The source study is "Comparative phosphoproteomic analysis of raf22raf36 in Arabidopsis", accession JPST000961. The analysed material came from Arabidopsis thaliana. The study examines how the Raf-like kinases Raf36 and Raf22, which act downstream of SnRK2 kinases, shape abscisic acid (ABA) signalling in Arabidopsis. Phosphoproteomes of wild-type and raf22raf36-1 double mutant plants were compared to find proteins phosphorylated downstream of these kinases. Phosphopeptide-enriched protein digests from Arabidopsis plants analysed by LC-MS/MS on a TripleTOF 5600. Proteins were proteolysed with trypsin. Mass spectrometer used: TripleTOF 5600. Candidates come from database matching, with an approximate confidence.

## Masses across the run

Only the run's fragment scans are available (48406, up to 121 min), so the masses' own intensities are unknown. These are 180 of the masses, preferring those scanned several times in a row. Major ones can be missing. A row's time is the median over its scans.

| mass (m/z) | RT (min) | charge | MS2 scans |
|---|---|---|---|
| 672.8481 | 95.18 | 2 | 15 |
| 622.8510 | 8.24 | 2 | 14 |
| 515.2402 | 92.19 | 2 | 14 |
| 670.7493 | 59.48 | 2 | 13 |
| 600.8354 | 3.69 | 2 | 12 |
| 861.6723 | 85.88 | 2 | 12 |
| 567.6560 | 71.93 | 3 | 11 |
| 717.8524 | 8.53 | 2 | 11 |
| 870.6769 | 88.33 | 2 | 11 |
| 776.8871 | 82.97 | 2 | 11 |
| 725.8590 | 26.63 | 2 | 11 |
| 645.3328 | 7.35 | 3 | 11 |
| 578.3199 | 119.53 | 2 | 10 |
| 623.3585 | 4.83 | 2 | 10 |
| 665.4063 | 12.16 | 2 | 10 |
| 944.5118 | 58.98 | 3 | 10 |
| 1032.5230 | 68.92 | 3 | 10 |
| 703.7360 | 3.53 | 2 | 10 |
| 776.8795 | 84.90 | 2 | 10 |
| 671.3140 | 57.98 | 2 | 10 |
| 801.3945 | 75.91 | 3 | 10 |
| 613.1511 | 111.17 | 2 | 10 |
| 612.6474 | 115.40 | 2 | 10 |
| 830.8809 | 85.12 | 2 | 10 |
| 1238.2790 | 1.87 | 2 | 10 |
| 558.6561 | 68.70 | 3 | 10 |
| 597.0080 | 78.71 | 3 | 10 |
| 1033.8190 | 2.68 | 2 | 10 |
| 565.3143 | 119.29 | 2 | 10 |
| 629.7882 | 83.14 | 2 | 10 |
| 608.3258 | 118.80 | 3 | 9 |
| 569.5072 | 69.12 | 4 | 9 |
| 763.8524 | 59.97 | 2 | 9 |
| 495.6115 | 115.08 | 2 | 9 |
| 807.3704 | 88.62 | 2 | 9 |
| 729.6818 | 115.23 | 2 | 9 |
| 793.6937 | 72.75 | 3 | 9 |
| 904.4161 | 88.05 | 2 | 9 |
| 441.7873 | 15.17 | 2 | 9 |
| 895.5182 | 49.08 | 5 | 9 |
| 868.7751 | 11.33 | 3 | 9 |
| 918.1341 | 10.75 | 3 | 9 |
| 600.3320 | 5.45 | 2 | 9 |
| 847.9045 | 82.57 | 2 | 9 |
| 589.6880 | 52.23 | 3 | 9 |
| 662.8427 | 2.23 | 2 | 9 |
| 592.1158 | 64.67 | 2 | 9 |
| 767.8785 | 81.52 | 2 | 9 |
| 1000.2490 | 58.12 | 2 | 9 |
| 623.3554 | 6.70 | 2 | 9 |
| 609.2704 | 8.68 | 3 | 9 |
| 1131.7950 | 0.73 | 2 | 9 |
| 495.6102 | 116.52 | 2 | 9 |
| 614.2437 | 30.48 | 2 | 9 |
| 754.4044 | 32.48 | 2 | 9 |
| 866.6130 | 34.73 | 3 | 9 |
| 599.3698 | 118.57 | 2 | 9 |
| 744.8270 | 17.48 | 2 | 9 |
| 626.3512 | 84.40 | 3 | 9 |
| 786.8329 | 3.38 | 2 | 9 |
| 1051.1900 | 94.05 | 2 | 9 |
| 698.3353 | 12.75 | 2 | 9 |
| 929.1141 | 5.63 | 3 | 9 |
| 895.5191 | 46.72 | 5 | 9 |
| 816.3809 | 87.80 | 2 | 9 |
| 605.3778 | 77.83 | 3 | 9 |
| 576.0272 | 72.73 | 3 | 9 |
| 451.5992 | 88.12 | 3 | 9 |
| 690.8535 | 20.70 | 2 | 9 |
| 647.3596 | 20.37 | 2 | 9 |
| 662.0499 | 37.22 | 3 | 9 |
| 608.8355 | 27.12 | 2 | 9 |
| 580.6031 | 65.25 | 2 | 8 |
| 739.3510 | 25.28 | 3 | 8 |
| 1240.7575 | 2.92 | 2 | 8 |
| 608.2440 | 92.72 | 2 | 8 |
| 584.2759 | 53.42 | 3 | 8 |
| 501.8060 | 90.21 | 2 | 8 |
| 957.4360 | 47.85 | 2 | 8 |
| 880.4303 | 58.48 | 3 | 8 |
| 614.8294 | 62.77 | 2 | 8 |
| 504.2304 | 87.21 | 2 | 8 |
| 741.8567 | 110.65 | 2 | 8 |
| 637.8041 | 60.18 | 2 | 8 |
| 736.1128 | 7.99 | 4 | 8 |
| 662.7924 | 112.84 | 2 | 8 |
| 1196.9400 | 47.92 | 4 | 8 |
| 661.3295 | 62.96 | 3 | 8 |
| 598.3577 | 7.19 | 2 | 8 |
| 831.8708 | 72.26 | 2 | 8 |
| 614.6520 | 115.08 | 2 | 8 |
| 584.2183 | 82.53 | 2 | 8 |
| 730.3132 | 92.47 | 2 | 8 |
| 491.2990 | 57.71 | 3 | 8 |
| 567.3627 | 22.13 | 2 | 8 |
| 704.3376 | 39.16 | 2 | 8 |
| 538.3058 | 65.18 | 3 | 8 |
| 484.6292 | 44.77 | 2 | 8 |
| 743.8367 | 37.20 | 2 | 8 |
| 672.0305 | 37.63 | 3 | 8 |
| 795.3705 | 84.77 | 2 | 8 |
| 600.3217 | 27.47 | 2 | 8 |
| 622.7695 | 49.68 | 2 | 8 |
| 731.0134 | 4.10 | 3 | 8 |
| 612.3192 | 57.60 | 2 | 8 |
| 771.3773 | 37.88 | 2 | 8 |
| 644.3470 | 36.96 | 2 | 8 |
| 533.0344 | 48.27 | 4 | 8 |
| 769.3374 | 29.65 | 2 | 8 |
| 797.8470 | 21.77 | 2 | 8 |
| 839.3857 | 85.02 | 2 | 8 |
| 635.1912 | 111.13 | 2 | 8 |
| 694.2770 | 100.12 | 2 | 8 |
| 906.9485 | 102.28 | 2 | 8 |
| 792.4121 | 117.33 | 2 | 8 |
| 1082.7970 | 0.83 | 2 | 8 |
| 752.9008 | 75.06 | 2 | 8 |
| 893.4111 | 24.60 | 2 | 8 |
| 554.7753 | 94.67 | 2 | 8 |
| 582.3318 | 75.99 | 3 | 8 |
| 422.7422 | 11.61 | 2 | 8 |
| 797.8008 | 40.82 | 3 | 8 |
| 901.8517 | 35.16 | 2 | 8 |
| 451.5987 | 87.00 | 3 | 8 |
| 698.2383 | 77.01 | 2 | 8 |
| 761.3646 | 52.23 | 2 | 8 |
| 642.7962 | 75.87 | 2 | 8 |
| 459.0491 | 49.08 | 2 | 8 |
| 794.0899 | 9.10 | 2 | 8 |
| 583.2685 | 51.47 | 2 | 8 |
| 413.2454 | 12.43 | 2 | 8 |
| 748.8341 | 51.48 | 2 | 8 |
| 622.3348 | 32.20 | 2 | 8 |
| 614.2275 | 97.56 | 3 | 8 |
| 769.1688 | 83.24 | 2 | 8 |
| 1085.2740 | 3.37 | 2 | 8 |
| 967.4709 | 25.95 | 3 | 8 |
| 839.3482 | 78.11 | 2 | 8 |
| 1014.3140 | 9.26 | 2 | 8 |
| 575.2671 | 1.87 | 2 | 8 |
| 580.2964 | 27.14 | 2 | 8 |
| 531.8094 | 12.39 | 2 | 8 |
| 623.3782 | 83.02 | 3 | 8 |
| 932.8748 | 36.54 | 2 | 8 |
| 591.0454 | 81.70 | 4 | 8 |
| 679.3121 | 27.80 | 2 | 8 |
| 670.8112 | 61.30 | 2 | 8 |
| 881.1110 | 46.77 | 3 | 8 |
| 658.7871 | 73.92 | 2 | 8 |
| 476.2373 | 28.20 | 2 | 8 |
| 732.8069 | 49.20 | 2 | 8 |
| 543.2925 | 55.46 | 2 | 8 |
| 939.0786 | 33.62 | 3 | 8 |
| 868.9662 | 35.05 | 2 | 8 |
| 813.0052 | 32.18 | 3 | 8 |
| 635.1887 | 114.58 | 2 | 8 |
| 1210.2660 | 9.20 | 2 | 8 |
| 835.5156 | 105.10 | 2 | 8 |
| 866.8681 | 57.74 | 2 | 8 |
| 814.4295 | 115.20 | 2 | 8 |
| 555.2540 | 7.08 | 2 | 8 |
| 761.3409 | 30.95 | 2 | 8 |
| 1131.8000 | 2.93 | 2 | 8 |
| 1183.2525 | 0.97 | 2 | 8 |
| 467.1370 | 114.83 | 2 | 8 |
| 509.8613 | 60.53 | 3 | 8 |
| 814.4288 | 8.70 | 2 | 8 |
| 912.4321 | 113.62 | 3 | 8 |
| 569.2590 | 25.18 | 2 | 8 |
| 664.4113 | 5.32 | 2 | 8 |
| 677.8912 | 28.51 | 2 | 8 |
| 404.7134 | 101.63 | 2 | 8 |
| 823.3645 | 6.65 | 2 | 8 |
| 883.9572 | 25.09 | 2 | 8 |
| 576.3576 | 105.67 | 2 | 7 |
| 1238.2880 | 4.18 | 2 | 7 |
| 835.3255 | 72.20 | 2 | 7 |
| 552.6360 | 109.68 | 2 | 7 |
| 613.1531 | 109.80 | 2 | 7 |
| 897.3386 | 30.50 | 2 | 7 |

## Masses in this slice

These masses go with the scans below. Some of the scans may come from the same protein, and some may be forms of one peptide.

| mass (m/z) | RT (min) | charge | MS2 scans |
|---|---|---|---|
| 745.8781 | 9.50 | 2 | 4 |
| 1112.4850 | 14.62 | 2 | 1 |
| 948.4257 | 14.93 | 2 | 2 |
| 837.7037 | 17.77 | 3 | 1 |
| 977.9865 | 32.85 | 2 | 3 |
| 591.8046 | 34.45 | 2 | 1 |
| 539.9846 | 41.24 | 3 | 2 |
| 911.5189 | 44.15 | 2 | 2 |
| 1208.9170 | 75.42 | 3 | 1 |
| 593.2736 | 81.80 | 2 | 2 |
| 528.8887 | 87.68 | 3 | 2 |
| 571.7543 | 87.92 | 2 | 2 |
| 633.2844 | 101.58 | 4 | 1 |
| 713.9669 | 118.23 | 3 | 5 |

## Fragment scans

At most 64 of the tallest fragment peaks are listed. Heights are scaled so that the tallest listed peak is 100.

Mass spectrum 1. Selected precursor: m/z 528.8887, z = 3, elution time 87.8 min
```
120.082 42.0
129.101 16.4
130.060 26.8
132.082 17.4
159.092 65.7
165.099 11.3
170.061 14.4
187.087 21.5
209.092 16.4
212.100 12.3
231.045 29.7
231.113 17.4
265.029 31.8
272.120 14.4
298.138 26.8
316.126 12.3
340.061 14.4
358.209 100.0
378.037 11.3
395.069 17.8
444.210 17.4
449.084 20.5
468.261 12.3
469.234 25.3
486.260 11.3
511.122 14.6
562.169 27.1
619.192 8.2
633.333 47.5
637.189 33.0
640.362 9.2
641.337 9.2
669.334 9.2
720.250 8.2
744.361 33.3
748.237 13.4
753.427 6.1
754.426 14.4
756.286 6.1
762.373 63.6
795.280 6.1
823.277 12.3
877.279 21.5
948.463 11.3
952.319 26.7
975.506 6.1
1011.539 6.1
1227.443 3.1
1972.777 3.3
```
Ions assigned: [(358.209, "y3"), (486.260, "y4"), (633.333, "y5"), (762.373, "y6"), (948.463, "y7"), (637.189, "b3"), (823.277, "b4"), (952.319, "b5"), (1227.443, "b7"), (129.101, "y1-H2O"), (469.234, "y4-NH3"), (744.361, "y6-H2O"), (619.192, "b3-H2O"), (795.280, "a4"), (316.126, "int. WE"), (120.082, "Imm-F"), (159.092, "Imm-W")]
Leading candidate: DC(gsh)LWEFQPNK - 85%
From: V-type proton ATPase catalytic subunit A (VHA-A, O23654)

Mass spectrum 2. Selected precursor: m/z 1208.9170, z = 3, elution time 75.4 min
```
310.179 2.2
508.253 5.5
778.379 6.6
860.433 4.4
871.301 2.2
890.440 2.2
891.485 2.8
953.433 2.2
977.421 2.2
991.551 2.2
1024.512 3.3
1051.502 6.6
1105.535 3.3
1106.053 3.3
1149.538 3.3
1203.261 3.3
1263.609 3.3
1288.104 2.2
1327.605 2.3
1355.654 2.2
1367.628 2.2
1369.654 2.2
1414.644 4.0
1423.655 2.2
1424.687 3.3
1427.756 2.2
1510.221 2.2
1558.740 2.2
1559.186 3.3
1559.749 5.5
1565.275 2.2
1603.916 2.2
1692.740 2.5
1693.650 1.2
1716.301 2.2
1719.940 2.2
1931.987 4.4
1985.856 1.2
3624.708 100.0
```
Ions assigned: [(508.253, "y4"), (778.379, "y7"), (891.485, "y8"), (1051.502, "y9"), (1327.605, "y11"), (1414.644, "y12"), (1692.740, "y14"), (953.433, "y17²⁺"), (1931.987, "b18"), (1105.535, "b20²⁺"), (1423.655, "b25²⁺"), (1558.740, "b28²⁺"), (1263.609, "y11-CH4SO"), (1716.301, "b31-H2O²⁺")]
Leading candidate: DHDKPIQEVIVDLTDGGVDYSFEC(cam)IGNVSVM(ox)R at M+1 - 85%
From: Alcohol dehydrogenase class-3 (ADH2, Q96533)

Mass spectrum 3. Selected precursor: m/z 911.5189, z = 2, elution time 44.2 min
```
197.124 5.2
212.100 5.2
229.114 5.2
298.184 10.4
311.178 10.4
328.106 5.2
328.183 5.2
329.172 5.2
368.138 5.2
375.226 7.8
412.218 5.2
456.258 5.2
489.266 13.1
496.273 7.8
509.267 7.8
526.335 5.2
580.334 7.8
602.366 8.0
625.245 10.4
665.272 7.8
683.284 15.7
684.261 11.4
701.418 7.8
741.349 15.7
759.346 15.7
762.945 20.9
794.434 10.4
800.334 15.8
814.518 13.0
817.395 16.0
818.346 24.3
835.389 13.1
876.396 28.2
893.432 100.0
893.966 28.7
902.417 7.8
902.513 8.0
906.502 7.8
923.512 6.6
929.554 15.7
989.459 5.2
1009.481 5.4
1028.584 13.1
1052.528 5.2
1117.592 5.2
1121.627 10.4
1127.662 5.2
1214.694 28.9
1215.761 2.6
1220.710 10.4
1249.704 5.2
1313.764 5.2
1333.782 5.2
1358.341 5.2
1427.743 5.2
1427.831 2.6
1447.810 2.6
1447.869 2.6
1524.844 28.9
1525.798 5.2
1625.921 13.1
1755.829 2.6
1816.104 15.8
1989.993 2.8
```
Ions assigned: [(375.226, "y3"), (489.266, "y4"), (701.418, "y6"), (814.518, "y7"), (1028.584, "y9"), (1127.662, "y10"), (1214.694, "y11"), (1313.764, "y12"), (1427.831, "y13"), (1524.844, "y14"), (762.945, "y14²⁺"), (1625.921, "y15"), (509.267, "b5"), (794.434, "b8"), (1121.627, "b11"), (1220.710, "b12"), (1333.782, "b13"), (1447.810, "b14"), (456.258, "y8-H2O²⁺"), (902.513, "parent-H2O²⁺"), (412.218, "int. TPNV")]
Leading candidate: VPTPNVSVVDLVINVEK - 99%
From: Glyceraldehyde-3-phosphate dehydrogenase GAPB, chloroplastic (GAPB, P25857)

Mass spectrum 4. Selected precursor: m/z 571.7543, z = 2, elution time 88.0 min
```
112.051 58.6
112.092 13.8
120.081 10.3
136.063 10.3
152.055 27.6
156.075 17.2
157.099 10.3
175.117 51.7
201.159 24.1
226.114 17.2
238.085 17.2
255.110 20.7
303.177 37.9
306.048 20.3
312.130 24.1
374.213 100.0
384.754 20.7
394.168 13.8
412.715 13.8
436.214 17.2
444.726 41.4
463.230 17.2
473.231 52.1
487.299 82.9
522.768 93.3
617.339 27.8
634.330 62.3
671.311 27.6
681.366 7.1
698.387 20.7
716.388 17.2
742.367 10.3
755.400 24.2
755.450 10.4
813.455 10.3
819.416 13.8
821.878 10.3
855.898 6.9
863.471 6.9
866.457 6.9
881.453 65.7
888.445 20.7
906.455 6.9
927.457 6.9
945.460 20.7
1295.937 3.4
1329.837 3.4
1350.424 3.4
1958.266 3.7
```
Ions assigned: [(175.117, "y1"), (303.177, "y2"), (374.213, "y3"), (487.299, "y4"), (634.330, "y5"), (819.416, "y7"), (157.099, "b2"), (888.445, "y8-H3PO4"), (444.726, "y8-H3PO4²⁺"), (945.460, "y9-H3PO4"), (473.231, "y9-H3PO4²⁺"), (226.114, "b3-H3PO4"), (671.311, "b7-H3PO4"), (742.367, "b8-H3PO4"), (522.768, "parent-H3PO4²⁺")]
Leading candidate: VGS(ph)GQM(ox)LAQR - 99%
From: Protein kinase domain-containing protein (At5g57610, A0A178UE09)

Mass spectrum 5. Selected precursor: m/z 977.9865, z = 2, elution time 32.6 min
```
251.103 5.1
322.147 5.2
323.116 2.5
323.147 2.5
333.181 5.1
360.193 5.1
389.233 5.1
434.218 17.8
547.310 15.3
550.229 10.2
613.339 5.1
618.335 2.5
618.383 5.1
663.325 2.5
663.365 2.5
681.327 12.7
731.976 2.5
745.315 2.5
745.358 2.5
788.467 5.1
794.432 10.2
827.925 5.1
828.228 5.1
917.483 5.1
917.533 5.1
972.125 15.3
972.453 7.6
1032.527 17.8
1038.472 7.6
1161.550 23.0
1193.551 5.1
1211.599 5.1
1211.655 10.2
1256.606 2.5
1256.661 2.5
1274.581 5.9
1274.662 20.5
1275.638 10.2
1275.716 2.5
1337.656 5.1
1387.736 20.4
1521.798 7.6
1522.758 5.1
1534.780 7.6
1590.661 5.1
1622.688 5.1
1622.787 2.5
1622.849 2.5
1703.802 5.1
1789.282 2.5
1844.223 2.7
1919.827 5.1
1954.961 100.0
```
Ions assigned: [(333.181, "y3"), (434.218, "y4"), (547.310, "y5"), (618.335, "y6"), (788.467, "y8"), (917.483, "y9"), (1032.527, "y10"), (1161.550, "y11"), (1274.662, "y12"), (1387.736, "y13"), (1534.780, "y14"), (251.103, "b2"), (681.327, "b6"), (1038.472, "b9"), (1622.787, "b15"), (1256.661, "y12-H2O"), (550.229, "b5-H2O"), (663.325, "b6-H2O"), (1954.961, "parent"), (360.193, "int. VM(ox)I")]
Leading candidate: SYAVM(ox)ILEDEGIAITADK - 99%
From: Pyruvate dehydrogenase E1 component subunit alpha (AT9943_LOCUS7, A0A7G2DRX4) (or a close relative)

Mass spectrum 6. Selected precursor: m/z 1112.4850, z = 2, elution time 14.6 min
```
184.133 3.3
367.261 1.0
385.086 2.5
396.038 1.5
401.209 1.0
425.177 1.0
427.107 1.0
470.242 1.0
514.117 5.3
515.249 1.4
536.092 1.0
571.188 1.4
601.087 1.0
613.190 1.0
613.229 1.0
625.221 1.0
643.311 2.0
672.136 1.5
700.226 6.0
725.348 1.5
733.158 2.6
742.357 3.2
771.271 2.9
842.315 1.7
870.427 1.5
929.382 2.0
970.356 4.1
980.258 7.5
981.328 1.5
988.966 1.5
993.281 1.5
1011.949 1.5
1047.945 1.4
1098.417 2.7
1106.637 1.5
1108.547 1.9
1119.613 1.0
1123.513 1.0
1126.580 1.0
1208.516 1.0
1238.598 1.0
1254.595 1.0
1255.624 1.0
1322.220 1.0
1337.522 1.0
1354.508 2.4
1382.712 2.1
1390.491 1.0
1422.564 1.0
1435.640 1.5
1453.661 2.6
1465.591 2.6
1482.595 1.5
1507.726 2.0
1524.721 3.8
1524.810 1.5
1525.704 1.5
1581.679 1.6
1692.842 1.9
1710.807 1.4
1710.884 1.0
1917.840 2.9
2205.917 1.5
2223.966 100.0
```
Ions assigned: [(613.190, "y3"), (700.226, "y4"), (771.271, "y5"), (842.315, "y6"), (970.356, "y8"), (1098.417, "y9"), (1482.595, "y12"), (1581.679, "y13"), (401.209, "b4"), (515.249, "b5"), (643.311, "b6"), (870.427, "b8"), (1254.595, "b11"), (1524.721, "b15"), (1710.807, "b17"), (1337.522, "y11-NH3"), (1465.591, "y12-NH3"), (725.348, "b7-NH3"), (1108.547, "b10-H2O"), (1507.726, "b15-NH3"), (1692.842, "b17-H2O"), (2223.966, "parent")]
Leading candidate: SLEANQVQQQQGAAASVSC(gsh) - 85%
From: Methyl-CpG-binding domain-containing protein 10 (MBD10, Q9XI36)

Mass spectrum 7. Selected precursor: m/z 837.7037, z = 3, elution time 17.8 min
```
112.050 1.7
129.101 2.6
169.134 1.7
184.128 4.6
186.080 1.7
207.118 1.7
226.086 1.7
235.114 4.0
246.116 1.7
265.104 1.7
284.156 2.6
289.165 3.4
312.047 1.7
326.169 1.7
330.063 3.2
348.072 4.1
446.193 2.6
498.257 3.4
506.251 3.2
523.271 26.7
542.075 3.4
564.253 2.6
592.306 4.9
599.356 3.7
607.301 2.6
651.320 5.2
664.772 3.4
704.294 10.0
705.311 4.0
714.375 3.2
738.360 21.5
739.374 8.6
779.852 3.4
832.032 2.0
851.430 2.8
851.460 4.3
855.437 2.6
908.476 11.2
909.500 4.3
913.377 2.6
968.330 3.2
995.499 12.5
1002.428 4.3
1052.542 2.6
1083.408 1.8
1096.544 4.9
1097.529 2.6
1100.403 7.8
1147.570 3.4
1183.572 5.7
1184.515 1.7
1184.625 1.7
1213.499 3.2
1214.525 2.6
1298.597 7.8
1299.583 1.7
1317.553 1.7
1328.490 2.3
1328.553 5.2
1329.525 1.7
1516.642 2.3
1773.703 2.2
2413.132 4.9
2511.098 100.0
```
Ions assigned: [(289.165, "y2"), (523.271, "y4"), (651.320, "y5"), (326.169, "y5²⁺"), (738.360, "y6"), (851.460, "y7"), (908.476, "y8"), (995.499, "y9"), (498.257, "y9²⁺"), (1096.544, "y10"), (1183.572, "y11"), (1298.597, "y12"), (1100.403, "b9"), (1213.499, "b10"), (1328.490, "b11"), (664.772, "b11²⁺"), (1773.703, "b16"), (506.251, "y4-NH3"), (704.294, "b6-H3PO4"), (1002.428, "b9-H3PO4"), (1317.553, "b12-H3PO4"), (832.032, "parent-NH3³⁺")]
Leading candidate: SFDRES(ph)PSNLDSTSGISQPHNR - 85%; S(ph)FDRESPSNLDSTSGISQPHNR - 10%; SFDRESPS(ph)NLDSTSGISQPHNR - 5%
The site of the modification is ambiguous.
From: Chromatin structure-remodeling complex protein SYD (SYD, F4IHS2)

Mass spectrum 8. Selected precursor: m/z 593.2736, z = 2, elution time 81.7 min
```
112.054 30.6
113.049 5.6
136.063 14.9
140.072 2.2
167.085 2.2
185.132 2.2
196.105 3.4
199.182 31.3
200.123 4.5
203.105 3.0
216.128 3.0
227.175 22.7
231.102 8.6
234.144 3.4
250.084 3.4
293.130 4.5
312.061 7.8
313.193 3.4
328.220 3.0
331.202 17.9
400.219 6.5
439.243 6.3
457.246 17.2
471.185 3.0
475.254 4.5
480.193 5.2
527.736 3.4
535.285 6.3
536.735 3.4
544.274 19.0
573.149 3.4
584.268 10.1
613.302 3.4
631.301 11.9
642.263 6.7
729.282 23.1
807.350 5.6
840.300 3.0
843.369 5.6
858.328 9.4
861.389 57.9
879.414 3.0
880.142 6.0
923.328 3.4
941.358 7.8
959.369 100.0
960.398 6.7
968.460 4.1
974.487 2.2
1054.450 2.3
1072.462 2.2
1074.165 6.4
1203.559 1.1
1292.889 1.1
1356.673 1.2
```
Ions assigned: [(234.144, "y2"), (331.202, "y3"), (729.282, "y7"), (858.328, "y8"), (959.369, "y9"), (480.193, "y9²⁺"), (1072.462, "y10"), (536.735, "y10²⁺"), (227.175, "b2"), (328.220, "b3"), (313.193, "y3-H2O"), (400.219, "y4-H3PO4"), (457.246, "y5-H3PO4"), (544.274, "y6-H3PO4"), (631.301, "y7-H3PO4"), (840.300, "y8-H2O"), (861.389, "y9-H3PO4"), (941.358, "y9-H2O"), (471.185, "y9-H2O²⁺"), (974.487, "y10-H3PO4"), (1054.450, "y10-H2O"), (527.736, "y10-H2O²⁺"), (199.182, "a2"), (584.268, "parent-H2O²⁺"), (312.061, "int. SGS(ph)")]
Leading candidate: LITESSGS(ph)PSK - 90%; LITESS(ph)GSPSK - 5%
The site of the modification is ambiguous.
From: Exocyst complex component SEC5A (SEC5A, Q8S3U9)

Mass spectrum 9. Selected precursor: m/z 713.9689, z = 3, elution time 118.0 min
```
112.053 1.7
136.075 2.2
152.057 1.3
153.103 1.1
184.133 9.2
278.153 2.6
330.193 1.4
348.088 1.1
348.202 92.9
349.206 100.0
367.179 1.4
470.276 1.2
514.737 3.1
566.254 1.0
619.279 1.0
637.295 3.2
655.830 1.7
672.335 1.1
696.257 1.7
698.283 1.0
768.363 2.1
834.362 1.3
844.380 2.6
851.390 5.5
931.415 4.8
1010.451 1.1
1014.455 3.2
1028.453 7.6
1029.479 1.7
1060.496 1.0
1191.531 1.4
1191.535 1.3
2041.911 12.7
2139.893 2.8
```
Ions assigned: [(470.276, "y4"), (672.335, "y6"), (844.380, "y8"), (931.415, "y9"), (1028.453, "y10"), (514.737, "y10²⁺"), (1191.531, "y11"), (1010.451, "y10-H2O"), (278.153, "b3-H3PO4"), (566.254, "b6-H3PO4"), (637.295, "b7-H3PO4"), (851.390, "b9-H3PO4"), (1014.455, "b10-H3PO4"), (2139.893, "parent"), (136.075, "Imm-Y")]
Leading candidate: T(ph)PPSNSAVDYPSGDSDHVSK - 80%; TPPSNS(ph)AVDYPSGDSDHVSK - 5%; TPPS(ph)NSAVDYPSGDSDHVSK - 5%
The site of the modification is ambiguous.
From: Topless-related protein 1 (TPR1, Q0WV90)

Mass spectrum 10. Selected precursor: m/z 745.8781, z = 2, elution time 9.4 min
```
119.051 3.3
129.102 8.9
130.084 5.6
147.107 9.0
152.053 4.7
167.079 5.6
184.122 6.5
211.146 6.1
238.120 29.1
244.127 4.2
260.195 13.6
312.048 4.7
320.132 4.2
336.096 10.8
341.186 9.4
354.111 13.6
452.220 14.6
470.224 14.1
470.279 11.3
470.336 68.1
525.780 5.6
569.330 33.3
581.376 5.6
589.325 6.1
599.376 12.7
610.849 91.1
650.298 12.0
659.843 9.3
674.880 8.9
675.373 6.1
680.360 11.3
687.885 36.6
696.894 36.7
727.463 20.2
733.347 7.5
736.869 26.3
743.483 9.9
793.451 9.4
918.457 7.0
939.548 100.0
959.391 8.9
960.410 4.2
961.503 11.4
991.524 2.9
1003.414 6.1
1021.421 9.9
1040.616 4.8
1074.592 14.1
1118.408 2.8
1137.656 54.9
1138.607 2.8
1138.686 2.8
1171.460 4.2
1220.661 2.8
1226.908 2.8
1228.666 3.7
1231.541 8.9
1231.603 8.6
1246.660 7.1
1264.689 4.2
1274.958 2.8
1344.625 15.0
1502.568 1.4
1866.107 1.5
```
Ions assigned: [(260.195, "y2"), (470.336, "y4"), (599.376, "y5"), (727.463, "y6"), (939.548, "y8"), (470.279, "y8²⁺"), (1040.616, "y9"), (1137.656, "y10"), (569.330, "y10²⁺"), (659.843, "y11²⁺"), (354.111, "b3"), (1021.421, "b9"), (1231.541, "b11"), (1344.625, "b12"), (129.102, "y1-H2O"), (130.084, "y1-NH3"), (581.376, "y5-H2O"), (610.849, "y11-H3PO4²⁺"), (336.096, "b3-H2O"), (1003.414, "b9-H2O"), (1246.660, "b12-H3PO4"), (696.894, "parent-H3PO4²⁺"), (736.869, "parent-H2O²⁺"), (244.127, "int. DK"), (470.224, "int. PDKE"), (680.360, "int. PDKEPL")]
Leading candidate: ATT(ph)PTPDKEPLLK - 99%
From: Methyl-CpG-binding domain-containing protein 10 (MBD10, Q9XI36)

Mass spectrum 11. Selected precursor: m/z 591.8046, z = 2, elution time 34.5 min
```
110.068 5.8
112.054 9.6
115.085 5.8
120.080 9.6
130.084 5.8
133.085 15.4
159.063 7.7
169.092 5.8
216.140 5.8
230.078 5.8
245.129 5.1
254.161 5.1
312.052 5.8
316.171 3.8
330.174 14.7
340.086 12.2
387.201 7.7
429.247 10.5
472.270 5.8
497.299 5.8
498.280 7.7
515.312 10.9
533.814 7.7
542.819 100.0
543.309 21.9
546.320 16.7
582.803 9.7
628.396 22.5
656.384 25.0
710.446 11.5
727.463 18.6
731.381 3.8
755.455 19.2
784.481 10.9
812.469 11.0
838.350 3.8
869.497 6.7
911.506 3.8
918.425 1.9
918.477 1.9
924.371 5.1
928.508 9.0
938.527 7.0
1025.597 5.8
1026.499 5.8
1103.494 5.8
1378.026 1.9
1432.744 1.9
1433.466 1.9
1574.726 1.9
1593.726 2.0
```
Ions assigned: [(1026.499, "y10"), (254.161, "b2"), (472.270, "b4"), (543.309, "b5"), (656.384, "b6"), (755.455, "b7"), (812.469, "b8"), (869.497, "b9"), (130.084, "y1-NH3"), (330.174, "y4-H3PO4"), (429.247, "y5-H3PO4"), (928.508, "y10-H3PO4"), (938.527, "b10-H3PO4"), (628.396, "a6"), (727.463, "a7"), (784.481, "a8"), (542.819, "parent-H3PO4²⁺"), (582.803, "parent-H2O²⁺"), (245.129, "int. PF"), (387.201, "int. PFAA"), (120.080, "Imm-F")]
Leading candidate: RPFAAIVGGS(ph)K - 99%
From: Phosphoglycerate kinase 1, chloroplastic (PGK1, Q9LD57) (or a close relative)

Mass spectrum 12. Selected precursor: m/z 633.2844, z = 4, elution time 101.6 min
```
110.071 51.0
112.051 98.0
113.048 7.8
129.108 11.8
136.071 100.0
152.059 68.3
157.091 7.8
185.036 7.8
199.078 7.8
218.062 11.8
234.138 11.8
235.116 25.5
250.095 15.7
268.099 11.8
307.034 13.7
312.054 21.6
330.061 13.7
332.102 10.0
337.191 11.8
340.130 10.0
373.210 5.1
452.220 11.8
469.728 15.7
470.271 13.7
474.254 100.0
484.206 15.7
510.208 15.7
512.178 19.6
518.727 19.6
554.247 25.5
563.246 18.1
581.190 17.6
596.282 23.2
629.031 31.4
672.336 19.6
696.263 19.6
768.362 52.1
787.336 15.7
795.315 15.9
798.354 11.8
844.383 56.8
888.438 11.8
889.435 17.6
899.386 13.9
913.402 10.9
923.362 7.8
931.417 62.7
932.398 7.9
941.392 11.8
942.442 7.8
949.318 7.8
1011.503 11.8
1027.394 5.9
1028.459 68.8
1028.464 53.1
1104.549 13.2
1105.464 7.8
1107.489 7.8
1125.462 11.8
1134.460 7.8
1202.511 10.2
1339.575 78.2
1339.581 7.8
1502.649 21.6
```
Ions assigned: [(470.271, "y4"), (672.336, "y6"), (844.383, "y8"), (931.417, "y9"), (1028.464, "y10"), (798.354, "y22³⁺"), (235.116, "b2"), (484.206, "b8²⁺"), (563.246, "b10²⁺"), (1339.581, "b12"), (1502.649, "b13"), (913.402, "y9-H2O"), (373.210, "b3-H2O"), (474.254, "b4-H3PO4"), (518.727, "b9-H2O²⁺"), (1107.489, "b10-H2O"), (554.247, "b10-H2O²⁺"), (629.031, "parent-NH3⁴⁺"), (110.071, "Imm-H")]
Leading candidate: HPRT(ph)PPSNSAVDYPSGDSDHVSK - 90%; HPRTPPS(ph)NSAVDYPSGDSDHVSK - 10%
The site of the modification is ambiguous.
From: Topless-related protein 1 (TPR1, Q0WV90)

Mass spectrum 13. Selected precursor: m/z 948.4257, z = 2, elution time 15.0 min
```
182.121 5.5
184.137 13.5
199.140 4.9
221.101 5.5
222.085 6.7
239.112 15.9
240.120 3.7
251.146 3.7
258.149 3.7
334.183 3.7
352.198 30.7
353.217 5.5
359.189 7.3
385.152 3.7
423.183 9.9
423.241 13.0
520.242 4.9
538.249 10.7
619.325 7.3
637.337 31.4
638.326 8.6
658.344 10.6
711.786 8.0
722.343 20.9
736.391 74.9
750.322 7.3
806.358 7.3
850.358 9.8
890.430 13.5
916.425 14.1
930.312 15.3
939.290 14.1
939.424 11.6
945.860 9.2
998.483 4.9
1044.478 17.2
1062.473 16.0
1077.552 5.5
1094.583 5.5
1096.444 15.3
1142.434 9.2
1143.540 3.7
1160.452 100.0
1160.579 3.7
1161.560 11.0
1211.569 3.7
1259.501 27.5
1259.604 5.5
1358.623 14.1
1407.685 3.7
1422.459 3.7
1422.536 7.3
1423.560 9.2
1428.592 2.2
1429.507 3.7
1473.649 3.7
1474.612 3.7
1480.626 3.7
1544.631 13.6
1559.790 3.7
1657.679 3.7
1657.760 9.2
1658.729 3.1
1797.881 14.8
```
Ions assigned: [(423.183, "y3"), (722.343, "y6"), (1160.452, "y10"), (1259.501, "y11"), (1544.631, "y14"), (1657.760, "y15"), (239.112, "b2"), (352.198, "b3"), (423.241, "b4"), (637.337, "b6"), (736.391, "b7"), (1473.649, "b14"), (258.149, "y2-H2O"), (359.189, "y3-CH4SO"), (1062.473, "y10-H3PO4"), (1142.434, "y10-H2O"), (1161.560, "y11-H3PO4"), (1559.790, "y15-H3PO4"), (221.101, "b2-H2O"), (334.183, "b3-H2O"), (520.242, "b5-H2O"), (619.325, "b6-H2O"), (916.425, "parent-CH4SO²⁺"), (939.424, "parent-H2O²⁺")]
Leading candidate: THLADVVPSSS(ph)PTTM(ox)EK - 65%; THLADVVPSS(ph)SPTTM(ox)EK - 15%; THLADVVPS(ph)SSPTTM(ox)EK - 5%
The site of the modification is ambiguous.
From: Chromatin structure-remodeling complex protein SYD (SYD, F4IHS2)

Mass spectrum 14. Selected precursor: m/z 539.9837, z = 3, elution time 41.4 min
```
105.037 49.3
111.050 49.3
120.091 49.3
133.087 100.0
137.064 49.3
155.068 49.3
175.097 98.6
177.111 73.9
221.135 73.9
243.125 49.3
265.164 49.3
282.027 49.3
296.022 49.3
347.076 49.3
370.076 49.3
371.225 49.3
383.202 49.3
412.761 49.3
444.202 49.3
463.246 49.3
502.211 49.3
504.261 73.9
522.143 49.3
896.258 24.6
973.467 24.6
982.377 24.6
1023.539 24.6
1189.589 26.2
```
Ions assigned: no assignments
Leading candidate: unidentified

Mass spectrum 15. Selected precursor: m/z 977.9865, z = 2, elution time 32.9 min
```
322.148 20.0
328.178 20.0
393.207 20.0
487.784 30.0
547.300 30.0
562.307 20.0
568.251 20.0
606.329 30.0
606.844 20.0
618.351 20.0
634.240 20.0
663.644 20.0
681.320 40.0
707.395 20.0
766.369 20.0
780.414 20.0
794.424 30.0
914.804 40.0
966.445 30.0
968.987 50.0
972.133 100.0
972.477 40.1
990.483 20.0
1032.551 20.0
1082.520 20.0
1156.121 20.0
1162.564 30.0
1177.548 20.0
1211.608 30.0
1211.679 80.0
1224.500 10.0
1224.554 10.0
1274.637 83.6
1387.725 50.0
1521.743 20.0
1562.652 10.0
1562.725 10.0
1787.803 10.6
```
Same precursor as scan 5 and at about the same time. Shared peaks include that scan's b6, y5, y12 and y13.
Ions assigned: [(547.300, "y5"), (618.351, "y6"), (1274.637, "y12"), (1387.725, "y13"), (568.251, "b5"), (681.320, "b6"), (794.424, "b7"), (1224.554, "b11"), (1521.743, "b14"), (968.987, "parent-H2O²⁺")]
Leading candidate: SYAVM(ox)ILEDEGIAITADK - 80%
From: Pyruvate dehydrogenase E1 component subunit alpha (AT9943_LOCUS7, A0A7G2DRX4) (or a close relative), if the peptide is right

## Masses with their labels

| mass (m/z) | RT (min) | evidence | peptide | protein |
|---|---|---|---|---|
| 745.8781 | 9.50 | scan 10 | ATT(ph)PTPDKEPLLK | MBD10 |
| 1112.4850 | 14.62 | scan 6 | SLEANQVQQQQGAAASVSC(gsh) | MBD10 |
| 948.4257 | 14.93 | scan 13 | THLADVVPSSS(ph)PTTM(ox)EK (site uncertain) | SYD |
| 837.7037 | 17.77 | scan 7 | SFDRES(ph)PSNLDSTSGISQPHNR (site uncertain) | SYD |
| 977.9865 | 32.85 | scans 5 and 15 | SYAVM(ox)ILEDEGIAITADK | Pyruvate dehydrogenase E1 component subunit alpha (A0A7G2DRX4) (or a close relative) |
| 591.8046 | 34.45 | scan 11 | RPFAAIVGGS(ph)K | PGK1 (or a close relative) |
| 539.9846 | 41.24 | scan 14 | unknown | - |
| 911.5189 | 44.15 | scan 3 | VPTPNVSVVDLVINVEK | GAPB |
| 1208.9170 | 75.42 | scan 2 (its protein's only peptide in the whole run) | DHDKPIQEVIVDLTDGGVDYSFEC(cam)IGNVSVM(ox)R at M+1 | ADH2 (rests on one peptide) |
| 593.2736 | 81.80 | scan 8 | LITESSGS(ph)PSK (site uncertain) | SEC5A |
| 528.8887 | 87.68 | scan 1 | DC(gsh)LWEFQPNK | VHA-A |
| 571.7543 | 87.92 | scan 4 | VGS(ph)GQM(ox)LAQR | Protein kinase domain-containing protein (A0A178UE09) |
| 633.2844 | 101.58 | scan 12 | HPRT(ph)PPSNSAVDYPSGDSDHVSK (site uncertain) | TPR1 |
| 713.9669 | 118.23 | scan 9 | T(ph)PPSNSAVDYPSGDSDHVSK (site uncertain) | TPR1 |

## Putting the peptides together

- Scans 6 and 10: 2 peptides of Methyl-CpG-binding domain-containing protein 10 (MBD10, Q9XI36). These scans cover residues 87-99 and 366-384 of its 384 residues.
- Scans 7 and 13: 2 peptides of Chromatin structure-remodeling complex protein SYD (SYD, F4IHS2). These scans cover residues 149-170 and 3117-3133 of its 3574 residues.
- Scans 9 and 12: 2 peptides of Topless-related protein 1 (TPR1, Q0WV90). These scans cover residues 283-305 of its 1120 residues.